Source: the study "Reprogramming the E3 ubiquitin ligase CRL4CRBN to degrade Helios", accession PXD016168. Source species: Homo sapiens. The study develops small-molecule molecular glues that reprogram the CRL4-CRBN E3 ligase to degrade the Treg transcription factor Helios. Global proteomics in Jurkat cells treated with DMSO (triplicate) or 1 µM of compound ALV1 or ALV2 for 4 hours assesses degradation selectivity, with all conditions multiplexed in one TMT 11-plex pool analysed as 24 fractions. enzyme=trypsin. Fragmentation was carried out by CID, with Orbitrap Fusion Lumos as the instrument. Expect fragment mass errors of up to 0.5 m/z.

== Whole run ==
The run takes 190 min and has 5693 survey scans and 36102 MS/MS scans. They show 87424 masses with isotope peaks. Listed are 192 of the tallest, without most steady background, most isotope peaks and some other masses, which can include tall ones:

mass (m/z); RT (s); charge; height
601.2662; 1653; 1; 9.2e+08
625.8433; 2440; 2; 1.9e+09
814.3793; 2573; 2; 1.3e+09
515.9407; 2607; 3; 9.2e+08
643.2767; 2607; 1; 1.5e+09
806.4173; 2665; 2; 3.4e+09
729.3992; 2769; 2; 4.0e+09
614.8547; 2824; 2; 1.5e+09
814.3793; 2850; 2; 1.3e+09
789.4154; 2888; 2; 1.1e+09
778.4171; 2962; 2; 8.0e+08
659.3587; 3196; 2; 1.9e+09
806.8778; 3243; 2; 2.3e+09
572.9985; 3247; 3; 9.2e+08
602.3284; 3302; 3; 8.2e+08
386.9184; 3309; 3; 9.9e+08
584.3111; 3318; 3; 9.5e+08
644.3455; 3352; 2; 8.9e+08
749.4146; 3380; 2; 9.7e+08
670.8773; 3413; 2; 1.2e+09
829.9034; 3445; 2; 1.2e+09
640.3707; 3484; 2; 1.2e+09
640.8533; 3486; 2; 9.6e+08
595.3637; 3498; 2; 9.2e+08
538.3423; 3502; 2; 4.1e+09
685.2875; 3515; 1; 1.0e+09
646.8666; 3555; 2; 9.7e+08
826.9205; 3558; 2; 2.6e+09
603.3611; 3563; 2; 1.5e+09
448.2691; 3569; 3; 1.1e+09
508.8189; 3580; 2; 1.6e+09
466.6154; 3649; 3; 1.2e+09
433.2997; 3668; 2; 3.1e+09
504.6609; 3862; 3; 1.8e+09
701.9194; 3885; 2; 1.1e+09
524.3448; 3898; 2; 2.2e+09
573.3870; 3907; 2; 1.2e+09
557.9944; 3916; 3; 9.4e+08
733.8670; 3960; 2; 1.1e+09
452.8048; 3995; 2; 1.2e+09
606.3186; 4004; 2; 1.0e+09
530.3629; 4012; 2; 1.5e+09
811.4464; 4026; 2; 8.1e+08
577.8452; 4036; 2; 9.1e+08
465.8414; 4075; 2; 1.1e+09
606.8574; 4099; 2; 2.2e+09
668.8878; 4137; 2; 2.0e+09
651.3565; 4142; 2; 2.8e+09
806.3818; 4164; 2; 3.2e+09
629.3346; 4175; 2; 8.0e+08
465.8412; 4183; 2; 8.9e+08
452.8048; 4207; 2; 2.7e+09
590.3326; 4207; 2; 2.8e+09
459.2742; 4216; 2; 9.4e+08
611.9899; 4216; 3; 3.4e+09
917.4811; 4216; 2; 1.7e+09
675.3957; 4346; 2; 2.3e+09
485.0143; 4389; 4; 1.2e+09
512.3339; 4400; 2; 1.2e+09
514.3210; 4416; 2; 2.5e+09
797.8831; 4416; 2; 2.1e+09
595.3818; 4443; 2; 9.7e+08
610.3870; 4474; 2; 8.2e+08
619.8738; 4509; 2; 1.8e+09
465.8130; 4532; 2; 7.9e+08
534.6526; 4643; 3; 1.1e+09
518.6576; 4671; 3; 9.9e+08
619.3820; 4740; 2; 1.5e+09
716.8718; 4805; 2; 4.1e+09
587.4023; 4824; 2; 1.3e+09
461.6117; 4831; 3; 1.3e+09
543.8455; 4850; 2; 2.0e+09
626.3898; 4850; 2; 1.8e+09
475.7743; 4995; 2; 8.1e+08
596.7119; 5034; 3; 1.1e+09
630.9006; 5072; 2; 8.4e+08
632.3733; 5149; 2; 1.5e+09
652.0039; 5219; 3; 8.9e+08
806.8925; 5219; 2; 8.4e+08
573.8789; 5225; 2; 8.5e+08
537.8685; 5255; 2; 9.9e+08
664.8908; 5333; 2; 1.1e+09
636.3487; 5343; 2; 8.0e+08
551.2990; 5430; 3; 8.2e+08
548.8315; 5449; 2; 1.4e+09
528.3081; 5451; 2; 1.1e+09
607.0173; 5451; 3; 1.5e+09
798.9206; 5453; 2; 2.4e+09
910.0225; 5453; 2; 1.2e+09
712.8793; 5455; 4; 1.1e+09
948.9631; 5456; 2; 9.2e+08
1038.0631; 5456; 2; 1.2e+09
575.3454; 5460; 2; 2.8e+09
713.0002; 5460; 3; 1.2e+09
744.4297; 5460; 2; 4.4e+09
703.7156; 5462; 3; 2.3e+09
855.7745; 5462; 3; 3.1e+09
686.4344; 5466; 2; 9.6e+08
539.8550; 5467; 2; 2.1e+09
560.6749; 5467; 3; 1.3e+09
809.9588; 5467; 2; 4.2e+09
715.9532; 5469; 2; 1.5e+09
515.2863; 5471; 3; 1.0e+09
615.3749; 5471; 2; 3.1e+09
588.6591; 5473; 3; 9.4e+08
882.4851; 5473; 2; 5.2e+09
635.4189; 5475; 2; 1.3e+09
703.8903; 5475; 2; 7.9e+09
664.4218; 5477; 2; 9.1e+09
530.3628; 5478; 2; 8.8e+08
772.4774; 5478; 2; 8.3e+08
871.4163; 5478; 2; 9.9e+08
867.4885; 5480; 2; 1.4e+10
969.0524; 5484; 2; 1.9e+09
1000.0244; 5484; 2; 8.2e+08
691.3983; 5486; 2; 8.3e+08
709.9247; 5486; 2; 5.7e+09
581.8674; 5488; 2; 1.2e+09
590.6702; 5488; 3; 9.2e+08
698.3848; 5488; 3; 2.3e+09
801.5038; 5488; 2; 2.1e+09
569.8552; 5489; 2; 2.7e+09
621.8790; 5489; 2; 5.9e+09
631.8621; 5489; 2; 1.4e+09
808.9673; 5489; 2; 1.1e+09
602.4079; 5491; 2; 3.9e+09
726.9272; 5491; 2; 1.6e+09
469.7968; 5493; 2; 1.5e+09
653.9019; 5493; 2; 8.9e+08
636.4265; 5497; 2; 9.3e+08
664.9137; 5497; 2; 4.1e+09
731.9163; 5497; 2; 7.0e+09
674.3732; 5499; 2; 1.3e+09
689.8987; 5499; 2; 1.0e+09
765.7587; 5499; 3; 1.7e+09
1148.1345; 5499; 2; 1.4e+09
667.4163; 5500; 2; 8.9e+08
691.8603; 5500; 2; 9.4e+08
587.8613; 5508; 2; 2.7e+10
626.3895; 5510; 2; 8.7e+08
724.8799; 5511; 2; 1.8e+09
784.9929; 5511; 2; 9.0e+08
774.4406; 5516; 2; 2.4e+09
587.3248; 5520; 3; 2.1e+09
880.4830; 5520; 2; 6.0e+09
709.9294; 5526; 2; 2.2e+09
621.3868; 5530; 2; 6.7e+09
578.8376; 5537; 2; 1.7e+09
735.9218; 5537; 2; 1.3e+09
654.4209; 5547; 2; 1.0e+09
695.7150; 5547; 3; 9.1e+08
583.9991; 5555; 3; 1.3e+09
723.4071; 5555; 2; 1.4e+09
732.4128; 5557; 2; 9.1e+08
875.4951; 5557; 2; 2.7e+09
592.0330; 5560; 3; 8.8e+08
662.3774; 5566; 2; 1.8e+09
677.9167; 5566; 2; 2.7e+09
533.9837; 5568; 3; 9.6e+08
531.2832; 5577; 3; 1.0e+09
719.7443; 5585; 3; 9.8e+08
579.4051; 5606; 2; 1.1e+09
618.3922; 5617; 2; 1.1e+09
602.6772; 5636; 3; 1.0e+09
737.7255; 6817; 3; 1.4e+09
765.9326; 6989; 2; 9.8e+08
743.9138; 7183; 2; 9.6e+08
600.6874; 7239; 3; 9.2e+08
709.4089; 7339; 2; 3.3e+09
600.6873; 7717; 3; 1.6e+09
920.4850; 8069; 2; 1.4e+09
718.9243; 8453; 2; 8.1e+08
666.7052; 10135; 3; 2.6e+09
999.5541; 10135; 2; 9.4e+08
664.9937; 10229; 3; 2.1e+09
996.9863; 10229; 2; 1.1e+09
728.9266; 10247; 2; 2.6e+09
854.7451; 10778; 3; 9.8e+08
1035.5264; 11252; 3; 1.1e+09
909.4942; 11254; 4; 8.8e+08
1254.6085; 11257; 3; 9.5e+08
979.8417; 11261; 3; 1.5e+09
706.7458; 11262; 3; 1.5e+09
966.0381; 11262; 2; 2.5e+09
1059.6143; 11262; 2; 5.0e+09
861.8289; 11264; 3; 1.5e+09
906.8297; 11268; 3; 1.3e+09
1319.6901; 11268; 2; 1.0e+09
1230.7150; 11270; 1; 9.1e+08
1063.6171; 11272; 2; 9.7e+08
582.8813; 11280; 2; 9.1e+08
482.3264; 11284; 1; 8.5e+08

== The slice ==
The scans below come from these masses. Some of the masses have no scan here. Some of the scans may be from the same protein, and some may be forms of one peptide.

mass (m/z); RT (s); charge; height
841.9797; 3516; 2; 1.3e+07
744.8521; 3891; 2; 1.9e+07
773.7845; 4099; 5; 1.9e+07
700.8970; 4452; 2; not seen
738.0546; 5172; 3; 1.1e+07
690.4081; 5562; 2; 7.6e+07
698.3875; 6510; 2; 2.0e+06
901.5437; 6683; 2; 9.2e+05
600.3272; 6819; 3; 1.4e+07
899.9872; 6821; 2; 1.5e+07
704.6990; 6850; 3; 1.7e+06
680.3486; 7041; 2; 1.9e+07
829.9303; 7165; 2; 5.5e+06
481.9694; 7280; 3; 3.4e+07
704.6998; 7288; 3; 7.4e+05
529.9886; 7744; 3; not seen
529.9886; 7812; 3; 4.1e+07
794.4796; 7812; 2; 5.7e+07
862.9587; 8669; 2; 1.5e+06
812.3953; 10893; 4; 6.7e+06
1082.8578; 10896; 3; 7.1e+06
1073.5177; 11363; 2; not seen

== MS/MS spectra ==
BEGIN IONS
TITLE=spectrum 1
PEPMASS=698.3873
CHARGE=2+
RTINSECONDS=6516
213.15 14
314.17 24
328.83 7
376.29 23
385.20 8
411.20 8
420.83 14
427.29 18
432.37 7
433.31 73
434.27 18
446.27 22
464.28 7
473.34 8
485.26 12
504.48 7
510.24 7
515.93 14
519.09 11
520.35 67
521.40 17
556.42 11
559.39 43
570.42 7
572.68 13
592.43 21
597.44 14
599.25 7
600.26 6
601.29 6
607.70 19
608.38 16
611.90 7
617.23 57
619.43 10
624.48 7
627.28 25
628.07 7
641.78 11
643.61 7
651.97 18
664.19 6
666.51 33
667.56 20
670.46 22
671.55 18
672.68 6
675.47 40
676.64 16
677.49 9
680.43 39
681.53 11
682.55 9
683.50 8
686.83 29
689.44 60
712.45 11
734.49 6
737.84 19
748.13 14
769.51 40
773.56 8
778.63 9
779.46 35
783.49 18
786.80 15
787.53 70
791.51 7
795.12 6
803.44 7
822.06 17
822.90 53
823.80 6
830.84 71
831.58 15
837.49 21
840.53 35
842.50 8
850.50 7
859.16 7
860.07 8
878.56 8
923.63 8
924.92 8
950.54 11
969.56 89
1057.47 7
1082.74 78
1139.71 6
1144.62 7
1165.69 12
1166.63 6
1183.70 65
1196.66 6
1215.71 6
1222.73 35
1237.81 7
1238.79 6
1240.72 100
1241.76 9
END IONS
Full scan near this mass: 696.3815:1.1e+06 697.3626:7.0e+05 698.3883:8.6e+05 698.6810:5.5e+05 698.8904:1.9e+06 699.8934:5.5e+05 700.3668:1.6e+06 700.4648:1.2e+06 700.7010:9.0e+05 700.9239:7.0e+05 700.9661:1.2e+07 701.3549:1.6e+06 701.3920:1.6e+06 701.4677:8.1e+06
Labelled peaks:
  213.15 y2 +GH
  314.17 y3 +T
  427.29 y4 +L
  556.42 y5 +E
  627.28 y6 +A
  837.49 y8 +PI
  950.54 y9 +L
  446.27 b2 +(+229.16)-SE
  559.39 b3 +L
  769.51 b5 +PI
  840.53 b6 +A
  969.56 b7 +E
  1082.74 b8 +L
  1183.70 b9 +T
  1240.72 b10 +G
  1165.69 b9-H2O
  1222.73 b10-H2O
  689.44 prec-H2O++
  1166.63 b9-H2O 13C
  1241.76 b10 13C
Candidate peptides:
- (+229.16)-SELPIAELTGH - 99%
Protein: WD repeat-containing protein 26 (WDR26, Q9H7D7)

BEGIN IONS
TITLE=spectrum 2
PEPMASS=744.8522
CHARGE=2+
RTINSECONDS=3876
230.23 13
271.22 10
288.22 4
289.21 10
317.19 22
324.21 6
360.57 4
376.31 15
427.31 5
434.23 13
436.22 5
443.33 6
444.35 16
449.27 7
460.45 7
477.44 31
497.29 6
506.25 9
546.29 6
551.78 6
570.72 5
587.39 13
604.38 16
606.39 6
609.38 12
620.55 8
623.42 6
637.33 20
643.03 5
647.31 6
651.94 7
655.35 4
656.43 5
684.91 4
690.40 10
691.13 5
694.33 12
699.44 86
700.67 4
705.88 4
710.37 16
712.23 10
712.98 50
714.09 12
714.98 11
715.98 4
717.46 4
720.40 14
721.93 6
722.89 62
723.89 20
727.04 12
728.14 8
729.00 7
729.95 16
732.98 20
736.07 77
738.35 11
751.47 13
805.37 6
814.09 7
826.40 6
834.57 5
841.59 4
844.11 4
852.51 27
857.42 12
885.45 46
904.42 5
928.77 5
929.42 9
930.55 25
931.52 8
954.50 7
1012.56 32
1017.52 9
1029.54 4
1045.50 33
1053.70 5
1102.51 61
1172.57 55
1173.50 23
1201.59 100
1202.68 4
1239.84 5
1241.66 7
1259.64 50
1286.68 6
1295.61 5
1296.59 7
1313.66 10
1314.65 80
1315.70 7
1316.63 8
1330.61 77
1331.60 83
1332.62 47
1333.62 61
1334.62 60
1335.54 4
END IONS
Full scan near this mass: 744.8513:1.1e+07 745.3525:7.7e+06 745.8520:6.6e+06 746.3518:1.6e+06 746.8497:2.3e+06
Labelled peaks:
  288.22 y2 +LR
  444.35 y4 +GV
  604.38 y5 +C(+57.02)
  751.47 y6 +F
  376.31 y6++
  852.51 y7 +T
  1012.56 y8 +C(+57.02)
  1172.57 y9 +C(+57.02)
  317.19 b1 +(+229.16)-S
  477.44 b2 +C(+57.02)
  637.33 b3 +C(+57.02)
  738.35 b4 +T
  885.45 b5 +F
  1045.50 b6 +C(+57.02)
  1102.51 b7 +G
  1201.59 b8 +V
  1314.65 b9 +L
  271.22 y2-NH3
  587.39 y5-NH3
  834.57 y7-H2O
  720.40 b4-H2O
  1296.59 b9-H2O
  289.21 a1
  449.27 a2
  609.38 a3
  710.37 a4
  857.42 a5
  1017.52 a6
  1286.68 a9
  736.07 prec-H2O++
  1173.50 y9 13C
  1202.68 b8 13C
  1315.70 b9 13C
Candidate peptides:
- (+229.16)-SC(+57.02)C(+57.02)TFC(+57.02)GVLR - 99%
Protein: Cytoplasmic tRNA 2-thiolation protein 1 (CTU1, Q7Z7A3)

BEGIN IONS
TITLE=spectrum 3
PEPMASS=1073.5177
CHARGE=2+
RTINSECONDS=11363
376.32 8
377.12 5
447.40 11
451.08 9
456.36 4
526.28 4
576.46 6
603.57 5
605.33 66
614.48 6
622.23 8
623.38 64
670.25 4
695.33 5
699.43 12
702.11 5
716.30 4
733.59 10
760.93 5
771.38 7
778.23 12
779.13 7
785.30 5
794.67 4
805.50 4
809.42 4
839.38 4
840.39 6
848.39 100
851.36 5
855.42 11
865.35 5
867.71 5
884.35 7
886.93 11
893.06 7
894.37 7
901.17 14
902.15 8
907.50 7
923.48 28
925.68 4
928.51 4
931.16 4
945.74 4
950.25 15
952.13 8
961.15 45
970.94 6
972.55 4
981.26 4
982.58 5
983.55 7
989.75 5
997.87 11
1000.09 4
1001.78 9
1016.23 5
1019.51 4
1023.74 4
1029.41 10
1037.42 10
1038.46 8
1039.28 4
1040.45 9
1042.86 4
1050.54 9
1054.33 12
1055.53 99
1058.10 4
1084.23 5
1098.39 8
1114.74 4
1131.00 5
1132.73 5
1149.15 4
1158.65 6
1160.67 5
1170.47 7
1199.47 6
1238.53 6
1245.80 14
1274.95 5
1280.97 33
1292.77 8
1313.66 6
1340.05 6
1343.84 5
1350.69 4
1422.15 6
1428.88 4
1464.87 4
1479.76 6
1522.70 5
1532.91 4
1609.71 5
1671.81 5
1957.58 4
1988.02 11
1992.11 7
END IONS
Labelled peaks: no ion series assigned
Candidate peptides: no reliable match

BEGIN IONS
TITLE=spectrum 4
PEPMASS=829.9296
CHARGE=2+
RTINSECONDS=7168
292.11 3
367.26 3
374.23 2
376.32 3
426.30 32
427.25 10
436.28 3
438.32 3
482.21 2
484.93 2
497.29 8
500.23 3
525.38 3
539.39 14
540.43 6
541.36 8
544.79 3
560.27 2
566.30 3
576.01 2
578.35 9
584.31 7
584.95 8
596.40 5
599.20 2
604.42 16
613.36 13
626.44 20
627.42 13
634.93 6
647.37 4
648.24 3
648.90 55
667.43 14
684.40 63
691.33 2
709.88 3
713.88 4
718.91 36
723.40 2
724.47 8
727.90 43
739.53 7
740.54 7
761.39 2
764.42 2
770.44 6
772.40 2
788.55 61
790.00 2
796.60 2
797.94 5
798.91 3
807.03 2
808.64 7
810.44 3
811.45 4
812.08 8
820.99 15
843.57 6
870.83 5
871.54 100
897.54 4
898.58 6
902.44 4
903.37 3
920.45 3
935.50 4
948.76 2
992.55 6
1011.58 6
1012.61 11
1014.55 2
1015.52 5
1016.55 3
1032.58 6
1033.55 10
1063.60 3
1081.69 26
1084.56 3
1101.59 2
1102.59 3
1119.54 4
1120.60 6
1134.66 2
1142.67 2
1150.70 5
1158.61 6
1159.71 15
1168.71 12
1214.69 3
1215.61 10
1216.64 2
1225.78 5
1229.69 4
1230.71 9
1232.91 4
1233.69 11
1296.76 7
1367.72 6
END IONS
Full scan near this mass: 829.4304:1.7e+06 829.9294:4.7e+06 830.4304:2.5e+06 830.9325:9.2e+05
Labelled peaks:
  292.11 y2 +SW
  578.35 y6
  691.33 y7 +L
  788.55 y8 +P
  935.50 y9 +F
  992.55 y10 +G
  1134.66 y12 +AA
  367.26 b1 +(+229.16)-H
  438.32 b2 +A
  525.38 b3 +S
  596.40 b4 +A
  667.43 b5 +A
  724.47 b6 +G
  871.54 b7 +F
  1081.69 b9 +PL
  1168.71 b10 +S
  1225.78 b11 +G
  613.36 b11++
  1296.76 b12 +A
  648.90 b12++
  1367.72 b13 +A
  684.40 b13++
  727.90 b14++ +S
  560.27 y6-H2O
  770.44 y8-H2O
  1150.70 b10-H2O
  604.42 b11-H2O++
  718.91 b14-H2O++
  497.29 a3
  843.57 a7
  820.99 prec-H2O++
Candidate peptides:
- (+229.16)-HASAAGFPLSGAASW - 99%
Protein: Rho GTPase-activating protein 45 (ARHGAP45, Q92619)

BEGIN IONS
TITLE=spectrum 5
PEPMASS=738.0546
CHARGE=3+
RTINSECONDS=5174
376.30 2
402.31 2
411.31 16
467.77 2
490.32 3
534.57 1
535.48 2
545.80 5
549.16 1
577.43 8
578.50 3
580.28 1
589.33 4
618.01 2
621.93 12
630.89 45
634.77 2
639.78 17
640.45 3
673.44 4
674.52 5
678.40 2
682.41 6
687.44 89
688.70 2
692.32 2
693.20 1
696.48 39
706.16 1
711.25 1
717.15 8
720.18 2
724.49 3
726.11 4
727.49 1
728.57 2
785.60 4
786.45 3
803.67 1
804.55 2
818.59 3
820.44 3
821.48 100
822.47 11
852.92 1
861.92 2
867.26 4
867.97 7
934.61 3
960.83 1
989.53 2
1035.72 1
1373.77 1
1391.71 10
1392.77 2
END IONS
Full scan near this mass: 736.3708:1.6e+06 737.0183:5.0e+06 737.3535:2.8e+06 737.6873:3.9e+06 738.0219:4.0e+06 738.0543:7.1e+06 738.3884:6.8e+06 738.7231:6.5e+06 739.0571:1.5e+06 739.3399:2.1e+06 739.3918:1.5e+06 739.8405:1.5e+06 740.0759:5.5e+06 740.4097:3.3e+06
Labelled peaks:
  376.30 y1 +K(+229.16)
  490.32 y2 +N
  577.43 y3 +S
  724.49 y4 +F
  821.48 y5 +P
  411.31 y5++
  934.61 y6 +I
  467.77 y6++
  1035.72 y7 +T
  545.80 b7++
  589.33 b8++ +S
  639.78 b9++ +T
  1391.71 b10 +I
  696.48 b10++
  818.59 b12++ +PF
  804.55 y5-NH3
  630.89 b9-H2O++
  687.44 b10-H2O++
  578.50 y3 13C
  822.47 y5 13C
  1392.77 b10 13C
Candidate peptides:
- (+229.16)-THYIC(+57.02)GESTIPFSNK(+229.16) - 99%
Protein: Zinc finger protein 776 (ZNF776, Q68DI1)

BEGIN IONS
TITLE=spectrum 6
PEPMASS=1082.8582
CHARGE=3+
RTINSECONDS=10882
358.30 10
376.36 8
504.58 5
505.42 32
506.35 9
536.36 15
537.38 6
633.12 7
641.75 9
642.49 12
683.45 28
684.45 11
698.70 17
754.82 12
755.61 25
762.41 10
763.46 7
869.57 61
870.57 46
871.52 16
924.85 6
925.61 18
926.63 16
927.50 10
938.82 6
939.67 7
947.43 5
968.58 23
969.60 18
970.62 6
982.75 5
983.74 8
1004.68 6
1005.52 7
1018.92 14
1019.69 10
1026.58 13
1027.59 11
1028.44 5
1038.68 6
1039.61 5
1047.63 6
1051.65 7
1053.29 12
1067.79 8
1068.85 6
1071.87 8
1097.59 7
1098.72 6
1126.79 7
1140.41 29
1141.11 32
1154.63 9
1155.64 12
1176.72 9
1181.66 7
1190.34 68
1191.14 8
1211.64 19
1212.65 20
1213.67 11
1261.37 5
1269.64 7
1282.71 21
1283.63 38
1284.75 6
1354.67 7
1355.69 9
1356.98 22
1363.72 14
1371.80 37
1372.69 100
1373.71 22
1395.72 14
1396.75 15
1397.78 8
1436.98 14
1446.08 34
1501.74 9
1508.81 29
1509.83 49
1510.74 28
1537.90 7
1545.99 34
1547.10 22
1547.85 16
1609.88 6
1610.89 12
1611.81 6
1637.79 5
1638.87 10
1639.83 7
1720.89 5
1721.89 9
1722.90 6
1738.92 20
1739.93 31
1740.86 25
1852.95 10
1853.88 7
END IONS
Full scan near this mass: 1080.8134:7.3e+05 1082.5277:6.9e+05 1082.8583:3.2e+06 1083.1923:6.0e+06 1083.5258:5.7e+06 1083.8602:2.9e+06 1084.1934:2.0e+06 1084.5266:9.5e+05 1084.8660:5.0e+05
Labelled peaks:
  376.36 y1 +K(+229.16)
  536.36 y2 +C(+57.02)
  683.45 y3 +F
  869.57 y4 +W
  968.58 y5 +V
  1097.59 y6 +E
  1211.64 y7 +N
  1508.81 y9 +HC(+57.02)
  1637.79 y10 +E
  358.30 b1 +(+229.16)-Q
  505.42 b2 +F
  762.41 b4 +PC(+57.02)
  925.61 b5 +Y
  1026.58 b6 +T
  1154.63 b7 +Q
  1395.72 b9 +QI
  1609.88 b11 +LT
  938.82 b13++ +EH
  1018.92 b14++ +C(+57.02)
  1140.41 b16++ +NE
  1354.67 y8-NH3
  698.70 y14+++ or b9++
  1282.71 b8 or b18++
  1371.80 y8 or y19++
  1721.89 y11-NH3 or b12-NH3
  1738.92 y11 or b12
  506.35 b2 13C
  537.38 y2 13C
  684.45 y3 13C
  969.60 y5 13C
  1027.59 b6 13C
  1396.75 b9 13C
Candidate peptides:
- (+229.16)-QFPC(+57.02)YTQQILTEHC(+57.02)NEVWFC(+57.02)K(+229.16) - 99%
Protein: WD repeat-containing protein 26 (WDR26, Q9H7D7)

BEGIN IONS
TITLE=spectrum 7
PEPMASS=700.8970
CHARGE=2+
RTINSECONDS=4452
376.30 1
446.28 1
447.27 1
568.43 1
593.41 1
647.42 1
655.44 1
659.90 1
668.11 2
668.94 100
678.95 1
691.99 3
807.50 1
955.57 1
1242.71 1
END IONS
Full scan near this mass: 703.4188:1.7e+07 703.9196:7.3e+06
Labelled peaks:
  376.30 y1 +K(+229.16)
  446.28 b2 +(+229.16)-SE
  807.50 b5 +FTL
  691.99 prec-H2O++
Candidate peptides:
- (+229.16)-SEFTLM(+15.99)AK(+229.16) - 90%
Protein: Syntaxin-5 (STX5, Q13190)

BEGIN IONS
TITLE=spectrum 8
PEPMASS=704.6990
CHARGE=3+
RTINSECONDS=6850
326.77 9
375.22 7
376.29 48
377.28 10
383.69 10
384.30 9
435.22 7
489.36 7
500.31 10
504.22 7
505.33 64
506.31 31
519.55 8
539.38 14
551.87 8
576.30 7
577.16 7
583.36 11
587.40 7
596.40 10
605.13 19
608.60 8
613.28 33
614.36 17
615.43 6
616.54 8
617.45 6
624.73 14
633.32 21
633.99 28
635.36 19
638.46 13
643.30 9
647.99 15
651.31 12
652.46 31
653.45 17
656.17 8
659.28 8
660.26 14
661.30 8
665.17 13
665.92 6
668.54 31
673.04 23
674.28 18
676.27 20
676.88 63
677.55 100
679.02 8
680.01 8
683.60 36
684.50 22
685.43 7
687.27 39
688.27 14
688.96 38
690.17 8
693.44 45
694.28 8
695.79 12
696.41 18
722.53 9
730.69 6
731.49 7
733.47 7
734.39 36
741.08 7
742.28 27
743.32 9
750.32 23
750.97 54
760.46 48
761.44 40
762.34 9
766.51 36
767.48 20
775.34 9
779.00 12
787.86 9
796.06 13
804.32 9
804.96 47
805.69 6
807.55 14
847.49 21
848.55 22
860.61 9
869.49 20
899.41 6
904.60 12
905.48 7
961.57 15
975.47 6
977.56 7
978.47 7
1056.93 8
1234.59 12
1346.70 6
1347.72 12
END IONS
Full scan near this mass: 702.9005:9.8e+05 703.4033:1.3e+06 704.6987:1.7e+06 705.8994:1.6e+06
Labelled peaks:
  376.29 y1 +K(+229.16)
  505.33 y2 +E
  652.46 y3 +F
  326.77 y3++
  766.51 y4 +N
  519.55 y7++ +TGI
  576.30 y8++ +N
  605.13 y9++ +G
  633.32 y10++ +G
  676.88 y11++ +S
  750.32 y12++ +F
  500.31 b4
  613.28 b5 +L
  760.46 b6 +F
  847.49 b7 +S
  904.60 b8 +G
  961.57 b9 +G
  1346.70 b13
  635.36 y3-NH3
  377.28 y1 13C
  614.36 b5 13C
  653.45 y3 13C
  767.48 y4 13C
  905.48 b8 13C
Candidate peptides:
- LEQELFSGGNTGINFEK(+229.16) - 99%
Protein: ATP-dependent RNA helicase DDX3X (DDX3X, O00571) (or a close relative)

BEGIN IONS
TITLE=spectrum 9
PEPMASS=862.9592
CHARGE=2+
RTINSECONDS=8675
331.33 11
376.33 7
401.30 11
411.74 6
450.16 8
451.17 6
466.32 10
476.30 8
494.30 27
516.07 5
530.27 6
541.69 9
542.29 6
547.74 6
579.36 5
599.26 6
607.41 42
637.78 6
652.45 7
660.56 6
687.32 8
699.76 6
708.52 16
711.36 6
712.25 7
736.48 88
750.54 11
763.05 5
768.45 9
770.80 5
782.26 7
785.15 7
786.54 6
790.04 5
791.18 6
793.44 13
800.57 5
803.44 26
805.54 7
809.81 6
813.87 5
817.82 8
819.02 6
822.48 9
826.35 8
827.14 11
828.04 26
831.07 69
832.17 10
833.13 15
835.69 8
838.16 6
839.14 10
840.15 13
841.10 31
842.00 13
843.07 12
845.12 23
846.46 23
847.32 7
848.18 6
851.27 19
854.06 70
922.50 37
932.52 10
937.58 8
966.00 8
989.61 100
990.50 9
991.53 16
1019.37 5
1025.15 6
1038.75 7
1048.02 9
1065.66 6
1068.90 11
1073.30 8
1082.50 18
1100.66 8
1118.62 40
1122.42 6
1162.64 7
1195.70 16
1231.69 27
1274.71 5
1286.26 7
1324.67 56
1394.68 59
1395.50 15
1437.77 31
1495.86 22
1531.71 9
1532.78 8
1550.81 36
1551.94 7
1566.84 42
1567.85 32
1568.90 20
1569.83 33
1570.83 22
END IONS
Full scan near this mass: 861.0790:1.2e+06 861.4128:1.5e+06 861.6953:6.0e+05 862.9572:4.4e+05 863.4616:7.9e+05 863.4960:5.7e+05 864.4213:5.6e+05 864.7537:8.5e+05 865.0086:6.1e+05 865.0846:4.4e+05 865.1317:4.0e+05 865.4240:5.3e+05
Labelled peaks:
  401.30 y3 +LLR
  530.27 y4 +E
  803.44 y6 +C(+57.02)L
  932.52 y7 +E
  989.61 y8 +G
  1118.62 y9 +E
  1231.69 y10 +L
  1394.68 y11 +Y
  331.33 b1 +(+229.16)-T
  494.30 b2 +Y
  607.41 b3 +L
  736.48 b4 +E
  793.44 b5 +G
  922.50 b6 +E
  1082.50 b7 +C(+57.02)
  1195.70 b8 +L
  1324.67 b9 +E
  1437.77 b10 +L
  1550.81 b11 +L
  786.54 y6-NH3
  1100.66 y9-H2O
  476.30 b2-H2O
  466.32 a2
  579.36 a3
  708.52 a4
  854.06 prec-H2O++
  990.50 y8 13C
  1395.50 y11 13C
  1551.94 b11 13C
Candidate peptides:
- (+229.16)-TYLEGEC(+57.02)LELLR - 99%
Protein: HLA class I histocompatibility antigen, alpha chain F (HLA-F, P30511)

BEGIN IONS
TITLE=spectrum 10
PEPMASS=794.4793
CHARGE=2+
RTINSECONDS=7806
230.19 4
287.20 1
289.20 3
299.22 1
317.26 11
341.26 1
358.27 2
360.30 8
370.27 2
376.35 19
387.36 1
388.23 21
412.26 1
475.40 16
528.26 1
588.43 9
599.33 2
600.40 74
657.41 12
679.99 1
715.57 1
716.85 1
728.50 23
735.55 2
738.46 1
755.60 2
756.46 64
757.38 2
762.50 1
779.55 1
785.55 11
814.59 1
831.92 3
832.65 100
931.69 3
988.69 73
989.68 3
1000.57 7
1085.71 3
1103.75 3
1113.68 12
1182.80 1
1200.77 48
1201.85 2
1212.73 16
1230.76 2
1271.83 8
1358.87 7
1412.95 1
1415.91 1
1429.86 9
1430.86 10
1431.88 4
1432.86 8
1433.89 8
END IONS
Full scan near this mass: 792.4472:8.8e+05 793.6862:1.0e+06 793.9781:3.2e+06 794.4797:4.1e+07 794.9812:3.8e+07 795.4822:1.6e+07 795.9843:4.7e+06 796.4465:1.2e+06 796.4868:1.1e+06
Labelled peaks:
  376.35 y1 +K(+229.16)
  475.40 y2 +V
  588.43 y3 +I
  735.55 y4 +F
  832.65 y5 +P
  931.69 y6 +V
  988.69 y7 +G
  1103.75 y8 +D
  1200.77 y9 +P
  1271.83 y10 +A
  317.26 b1 +(+229.16)-S
  388.23 b2 +A
  600.40 b4 +PD
  657.41 b5 +G
  756.46 b6 +V
  1000.57 b8 +PF
  1113.68 b9 +I
  1212.73 b10 +V
  358.27 y1-H2O
  1182.80 y9-H2O
  370.27 b2-H2O
  738.46 b6-H2O
  289.20 a1
  360.30 a2
  728.50 a6
  785.55 prec-H2O++
  757.38 b6 13C
  989.68 y7 13C
  1201.85 y9 13C
Candidate peptides:
- (+229.16)-SAPDGVPFIVK(+229.16) - 99%
Protein: Rho GTPase-activating protein 45 (ARHGAP45, Q92619)

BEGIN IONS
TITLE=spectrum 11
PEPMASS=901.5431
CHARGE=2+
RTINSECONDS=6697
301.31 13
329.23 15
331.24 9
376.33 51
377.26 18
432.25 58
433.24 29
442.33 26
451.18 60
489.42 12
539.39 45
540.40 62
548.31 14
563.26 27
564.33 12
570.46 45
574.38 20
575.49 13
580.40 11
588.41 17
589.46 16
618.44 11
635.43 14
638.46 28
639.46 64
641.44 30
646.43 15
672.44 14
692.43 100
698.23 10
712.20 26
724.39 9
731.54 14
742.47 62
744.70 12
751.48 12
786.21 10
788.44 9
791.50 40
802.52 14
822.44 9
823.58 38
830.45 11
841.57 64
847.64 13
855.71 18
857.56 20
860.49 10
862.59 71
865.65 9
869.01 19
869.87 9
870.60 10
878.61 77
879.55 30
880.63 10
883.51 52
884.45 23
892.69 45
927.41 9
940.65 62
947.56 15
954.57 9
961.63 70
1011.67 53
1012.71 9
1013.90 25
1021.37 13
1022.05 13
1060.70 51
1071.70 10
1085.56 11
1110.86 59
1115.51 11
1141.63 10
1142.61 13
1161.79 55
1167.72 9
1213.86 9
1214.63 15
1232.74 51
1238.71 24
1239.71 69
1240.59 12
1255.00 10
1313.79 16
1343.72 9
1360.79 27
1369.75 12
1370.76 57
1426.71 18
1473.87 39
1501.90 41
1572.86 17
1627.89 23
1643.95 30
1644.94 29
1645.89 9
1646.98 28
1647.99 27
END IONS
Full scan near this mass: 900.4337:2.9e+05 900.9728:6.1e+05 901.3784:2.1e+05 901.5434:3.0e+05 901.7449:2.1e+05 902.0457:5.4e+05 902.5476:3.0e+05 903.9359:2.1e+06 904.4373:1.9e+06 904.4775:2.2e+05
Labelled peaks:
  376.33 y1 +K(+229.16)
  548.31 y3 +GS(+27.99)
  635.43 y4 +S
  692.43 y5 +G
  791.50 y6 +V
  862.59 y7 +A
  961.63 y8 +V
  1060.70 y9 +V
  1161.79 y10 +T
  1232.74 y11 +A
  1360.79 y12 +Q
  1473.87 y13 +L
  329.23 b1 +(+229.16)-V
  442.33 b2 +L
  570.46 b3 +Q
  641.44 b4 +A
  742.47 b5 +T
  841.57 b6 +V
  940.65 b7 +V
  1011.67 b8 +A
  1110.86 b9 +V
  1167.72 b10 +G
  1426.71 b13 +SGS(+27.99)
  823.58 b6-H2O
  301.31 a1
  892.69 prec-H2O++
  377.26 y1 13C
  1012.71 b8 13C
Candidate peptides:
- (+229.16)-VLQATVVAVGSGS(+27.99)K(+229.16) - 85%
Protein: 10 kDa heat shock protein, mitochondrial (HSPE1, P61604)

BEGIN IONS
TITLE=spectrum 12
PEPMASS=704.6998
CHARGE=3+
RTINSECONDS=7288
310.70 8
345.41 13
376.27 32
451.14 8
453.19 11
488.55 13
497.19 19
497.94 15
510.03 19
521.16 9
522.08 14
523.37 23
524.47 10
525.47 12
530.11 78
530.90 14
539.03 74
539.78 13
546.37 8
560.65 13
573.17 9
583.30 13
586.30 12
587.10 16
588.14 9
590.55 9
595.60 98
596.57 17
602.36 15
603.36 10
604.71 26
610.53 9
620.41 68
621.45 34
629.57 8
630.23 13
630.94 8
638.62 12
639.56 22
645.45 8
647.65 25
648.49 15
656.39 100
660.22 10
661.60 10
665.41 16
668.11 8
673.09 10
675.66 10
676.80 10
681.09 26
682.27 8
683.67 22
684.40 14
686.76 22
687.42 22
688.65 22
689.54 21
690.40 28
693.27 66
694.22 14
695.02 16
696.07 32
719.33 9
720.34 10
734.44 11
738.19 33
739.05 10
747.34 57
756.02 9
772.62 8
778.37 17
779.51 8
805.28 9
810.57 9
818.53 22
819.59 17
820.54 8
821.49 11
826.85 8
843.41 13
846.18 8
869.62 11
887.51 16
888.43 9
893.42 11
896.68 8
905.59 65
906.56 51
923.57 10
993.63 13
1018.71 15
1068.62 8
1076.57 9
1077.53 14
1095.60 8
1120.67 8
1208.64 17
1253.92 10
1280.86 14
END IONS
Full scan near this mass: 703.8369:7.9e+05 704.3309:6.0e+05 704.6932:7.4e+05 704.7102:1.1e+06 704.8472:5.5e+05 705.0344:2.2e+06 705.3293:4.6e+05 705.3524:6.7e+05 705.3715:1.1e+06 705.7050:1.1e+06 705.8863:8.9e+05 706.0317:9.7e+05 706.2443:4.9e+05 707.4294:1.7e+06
Labelled peaks: no ion series assigned
Candidate peptides: none found

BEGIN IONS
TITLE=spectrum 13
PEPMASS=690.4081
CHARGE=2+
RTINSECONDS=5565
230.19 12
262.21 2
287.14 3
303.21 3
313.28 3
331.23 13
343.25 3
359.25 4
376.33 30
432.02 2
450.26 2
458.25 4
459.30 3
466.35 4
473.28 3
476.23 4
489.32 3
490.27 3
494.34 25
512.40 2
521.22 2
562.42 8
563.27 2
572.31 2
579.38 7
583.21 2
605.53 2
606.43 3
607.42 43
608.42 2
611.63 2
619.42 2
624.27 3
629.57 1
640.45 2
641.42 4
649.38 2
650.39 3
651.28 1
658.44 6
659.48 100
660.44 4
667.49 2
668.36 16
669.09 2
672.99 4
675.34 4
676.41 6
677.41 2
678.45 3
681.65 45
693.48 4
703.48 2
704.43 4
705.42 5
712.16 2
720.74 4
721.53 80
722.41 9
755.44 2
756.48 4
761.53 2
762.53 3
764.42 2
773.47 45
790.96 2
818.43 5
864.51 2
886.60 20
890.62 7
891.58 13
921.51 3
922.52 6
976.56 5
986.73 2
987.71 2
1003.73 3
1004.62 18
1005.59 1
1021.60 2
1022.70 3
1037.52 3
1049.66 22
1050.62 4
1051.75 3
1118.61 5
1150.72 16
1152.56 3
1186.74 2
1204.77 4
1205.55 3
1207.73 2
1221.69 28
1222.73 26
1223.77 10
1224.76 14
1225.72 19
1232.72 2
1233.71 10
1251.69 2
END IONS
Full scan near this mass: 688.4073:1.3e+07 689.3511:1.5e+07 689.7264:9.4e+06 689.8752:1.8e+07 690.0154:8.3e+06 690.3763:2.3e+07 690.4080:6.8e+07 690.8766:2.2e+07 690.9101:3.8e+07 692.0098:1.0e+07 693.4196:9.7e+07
Labelled peaks:
  376.33 y1 +K(+229.16)
  562.42 y2 +W
  659.48 y3 +P
  773.47 y4 +N
  886.60 y5 +L
  1049.66 y6 +Y
  331.23 b1 +(+229.16)-T
  494.34 b2 +Y
  607.42 b3 +L
  721.53 b4 +N
  818.43 b5 +P
  1004.62 b6 +W
  359.25 y1-NH3
  641.42 y3-H2O
  756.48 y4-NH3
  476.23 b2-H2O
  703.48 b4-H2O
  704.43 b4-NH3
  303.21 a1
  466.35 a2
  579.38 a3
  693.48 a4
  976.56 a6
  681.65 prec-H2O++
  563.27 y2 13C
  608.42 b3 13C
  660.44 y3 13C
  722.41 b4 13C
  1005.59 b6 13C
  1050.62 y6 13C
Candidate peptides:
- (+229.16)-TYLNPWK(+229.16) - 99%
Protein: Serine/threonine-protein kinase Chk1 (CHEK1, O14757)

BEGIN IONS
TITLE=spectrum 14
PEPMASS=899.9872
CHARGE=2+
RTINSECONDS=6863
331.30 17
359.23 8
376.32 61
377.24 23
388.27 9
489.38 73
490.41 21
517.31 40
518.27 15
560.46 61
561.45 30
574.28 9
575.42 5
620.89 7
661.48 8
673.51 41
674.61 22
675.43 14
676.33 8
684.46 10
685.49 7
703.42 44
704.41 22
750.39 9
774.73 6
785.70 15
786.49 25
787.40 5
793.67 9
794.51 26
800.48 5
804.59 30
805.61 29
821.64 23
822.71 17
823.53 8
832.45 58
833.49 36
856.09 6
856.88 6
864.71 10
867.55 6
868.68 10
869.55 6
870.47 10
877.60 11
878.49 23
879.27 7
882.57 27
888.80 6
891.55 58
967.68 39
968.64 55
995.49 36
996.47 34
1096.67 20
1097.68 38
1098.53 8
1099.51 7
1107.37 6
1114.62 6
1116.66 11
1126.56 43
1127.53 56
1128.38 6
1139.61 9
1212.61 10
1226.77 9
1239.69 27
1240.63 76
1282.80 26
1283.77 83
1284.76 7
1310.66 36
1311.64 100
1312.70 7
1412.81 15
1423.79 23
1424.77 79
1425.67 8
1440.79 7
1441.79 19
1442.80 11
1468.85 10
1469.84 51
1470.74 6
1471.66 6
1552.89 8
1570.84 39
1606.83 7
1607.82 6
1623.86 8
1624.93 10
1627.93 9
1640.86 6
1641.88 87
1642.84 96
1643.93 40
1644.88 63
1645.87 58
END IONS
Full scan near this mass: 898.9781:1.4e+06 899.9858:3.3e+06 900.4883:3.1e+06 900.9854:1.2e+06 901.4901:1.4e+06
Labelled peaks:
  376.32 y1 +K(+229.16)
  560.46 y3 +AL
  673.51 y4 +L
  804.59 y5 +M
  967.68 y6 +Y
  1096.67 y7 +E
  1282.80 y9 +GE
  1468.85 y11 +GE
  331.30 b1 +(+229.16)-T
  388.27 b2 +G
  517.31 b3 +E
  574.28 b4 +G
  703.42 b5 +E
  832.45 b6 +E
  995.49 b7 +Y
  1126.56 b8 +M
  1239.69 b9 +L
  1310.66 b10 +A
  1423.79 b11 +L
  359.23 y1-NH3
  786.49 y5-H2O
  489.38 y2 or a3
  518.27 b3 13C
  561.45 y3 13C
  674.61 y4 13C
  704.41 b5 13C
  787.40 y5-H2O 13C
  833.49 b6 13C
Candidate peptides:
- (+229.16)-TGEGEEYMLALK(+229.16) - 99%
Protein: DNA-directed RNA polymerase III subunit RPC7 (POLR3G, O15318)

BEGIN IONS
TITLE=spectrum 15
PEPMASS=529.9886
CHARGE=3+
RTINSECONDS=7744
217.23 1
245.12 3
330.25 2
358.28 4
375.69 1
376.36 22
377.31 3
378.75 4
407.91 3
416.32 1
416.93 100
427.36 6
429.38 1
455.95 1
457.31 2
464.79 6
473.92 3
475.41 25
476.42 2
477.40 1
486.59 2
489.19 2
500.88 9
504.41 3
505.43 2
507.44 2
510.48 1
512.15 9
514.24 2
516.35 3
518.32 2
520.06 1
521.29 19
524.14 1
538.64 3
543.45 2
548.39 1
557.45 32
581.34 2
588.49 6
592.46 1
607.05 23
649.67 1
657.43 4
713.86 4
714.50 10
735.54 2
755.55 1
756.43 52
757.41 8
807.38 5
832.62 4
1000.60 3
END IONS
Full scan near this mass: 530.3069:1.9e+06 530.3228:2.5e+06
The same neutral mass as scan 10, in a different charge state. Recurring here: scan 10's b5, b6, b8, y1, y2, y3 and y5.
Labelled peaks:
  376.36 y1 +K(+229.16)
  475.41 y2 +V
  588.49 y3 +I
  832.62 y5 +PF
  416.93 y5++
  657.43 b5
  756.43 b6 +V
  378.75 b6++
  427.36 b7++ +P
  1000.60 b8 +F
  500.88 b8++
  557.45 b9++ +I
  607.05 b10++ +V
  358.28 y1-H2O
  543.45 y8-H2O++
  377.31 y1 13C
  476.42 y2 13C
  757.41 b6 13C
Candidate peptides:
- (+229.16)-SAPDGVPFIVK(+229.16) - 99%
Protein: Rho GTPase-activating protein 45 (ARHGAP45, Q92619)

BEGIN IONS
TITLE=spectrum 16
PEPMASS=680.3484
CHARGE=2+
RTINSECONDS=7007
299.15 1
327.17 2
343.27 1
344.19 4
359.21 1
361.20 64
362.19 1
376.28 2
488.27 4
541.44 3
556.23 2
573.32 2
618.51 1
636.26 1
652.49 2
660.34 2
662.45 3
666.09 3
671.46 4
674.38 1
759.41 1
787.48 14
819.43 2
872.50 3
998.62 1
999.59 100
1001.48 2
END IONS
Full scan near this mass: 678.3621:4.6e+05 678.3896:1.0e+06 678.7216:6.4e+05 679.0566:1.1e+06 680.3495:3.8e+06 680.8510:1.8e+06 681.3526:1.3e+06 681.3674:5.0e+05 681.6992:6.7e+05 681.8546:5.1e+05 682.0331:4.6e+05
Labelled peaks:
  361.20 y2 +WR
  573.32 y4 +PD
  872.50 y6 +WI
  359.21 b1 +(+229.16)-E
  488.27 b2 +E
  674.38 b3 +W
  787.48 b4 +I
  999.59 b6 +PD
  344.19 y2-NH3
  671.46 prec-H2O++
  362.19 y2 13C
Candidate peptides:
- (+229.16)-EEWIPDWR - 99%
Protein: DNA-directed RNA polymerase III subunit RPC7 (POLR3G, O15318)

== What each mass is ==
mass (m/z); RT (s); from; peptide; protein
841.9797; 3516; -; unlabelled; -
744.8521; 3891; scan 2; (+229.16)-SC(+57.02)C(+57.02)TFC(+57.02)GVLR; CTU1
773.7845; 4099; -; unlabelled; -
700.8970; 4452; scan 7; (+229.16)-SEFTLM(+15.99)AK(+229.16); STX5
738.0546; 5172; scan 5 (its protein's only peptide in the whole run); (+229.16)-THYIC(+57.02)GESTIPFSNK(+229.16); ZNF776 (rests on one peptide)
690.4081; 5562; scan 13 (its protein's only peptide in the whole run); (+229.16)-TYLNPWK(+229.16); CHEK1 (rests on one peptide)
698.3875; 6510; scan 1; (+229.16)-SELPIAELTGH; WDR26
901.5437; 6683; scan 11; (+229.16)-VLQATVVAVGSGS(+27.99)K(+229.16); HSPE1
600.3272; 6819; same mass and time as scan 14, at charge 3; (+229.16)-TGEGEEYMLALK(+229.16); POLR3G
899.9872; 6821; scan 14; (+229.16)-TGEGEEYMLALK(+229.16); POLR3G
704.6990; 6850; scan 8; LEQELFSGGNTGINFEK(+229.16); DDX3X (or a close relative)
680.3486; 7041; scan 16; (+229.16)-EEWIPDWR; POLR3G
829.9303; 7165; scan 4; (+229.16)-HASAAGFPLSGAASW; ARHGAP45
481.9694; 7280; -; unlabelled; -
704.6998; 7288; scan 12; unlabelled; -
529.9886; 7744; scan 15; (+229.16)-SAPDGVPFIVK(+229.16); ARHGAP45
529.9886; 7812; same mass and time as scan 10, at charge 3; (+229.16)-SAPDGVPFIVK(+229.16); ARHGAP45
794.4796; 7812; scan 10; (+229.16)-SAPDGVPFIVK(+229.16); ARHGAP45
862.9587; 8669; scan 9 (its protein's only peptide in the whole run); (+229.16)-TYLEGEC(+57.02)LELLR; HLA-F (rests on one peptide)
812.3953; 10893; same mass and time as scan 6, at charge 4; (+229.16)-QFPC(+57.02)YTQQILTEHC(+57.02)NEVWFC(+57.02)K(+229.16); WDR26
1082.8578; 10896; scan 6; (+229.16)-QFPC(+57.02)YTQQILTEHC(+57.02)NEVWFC(+57.02)K(+229.16); WDR26
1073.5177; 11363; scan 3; unlabelled; -

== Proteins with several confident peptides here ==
- Scans 1 and 6: 2 peptides of WD repeat-containing protein 26 (WDR26, Q9H7D7). These scans cover residues 342-362 and 602-612 of its 661 residues.
- Scans 4, 10 and 15: 2 peptides of Rho GTPase-activating protein 45 (ARHGAP45, Q92619). These scans cover residues 71-85 and 769-779 of its 1136 residues.
- Scans 14 and 16: 2 peptides of DNA-directed RNA polymerase III subunit RPC7 (POLR3G, O15318). These scans cover residues 50-61 and 97-104 of its 223 residues.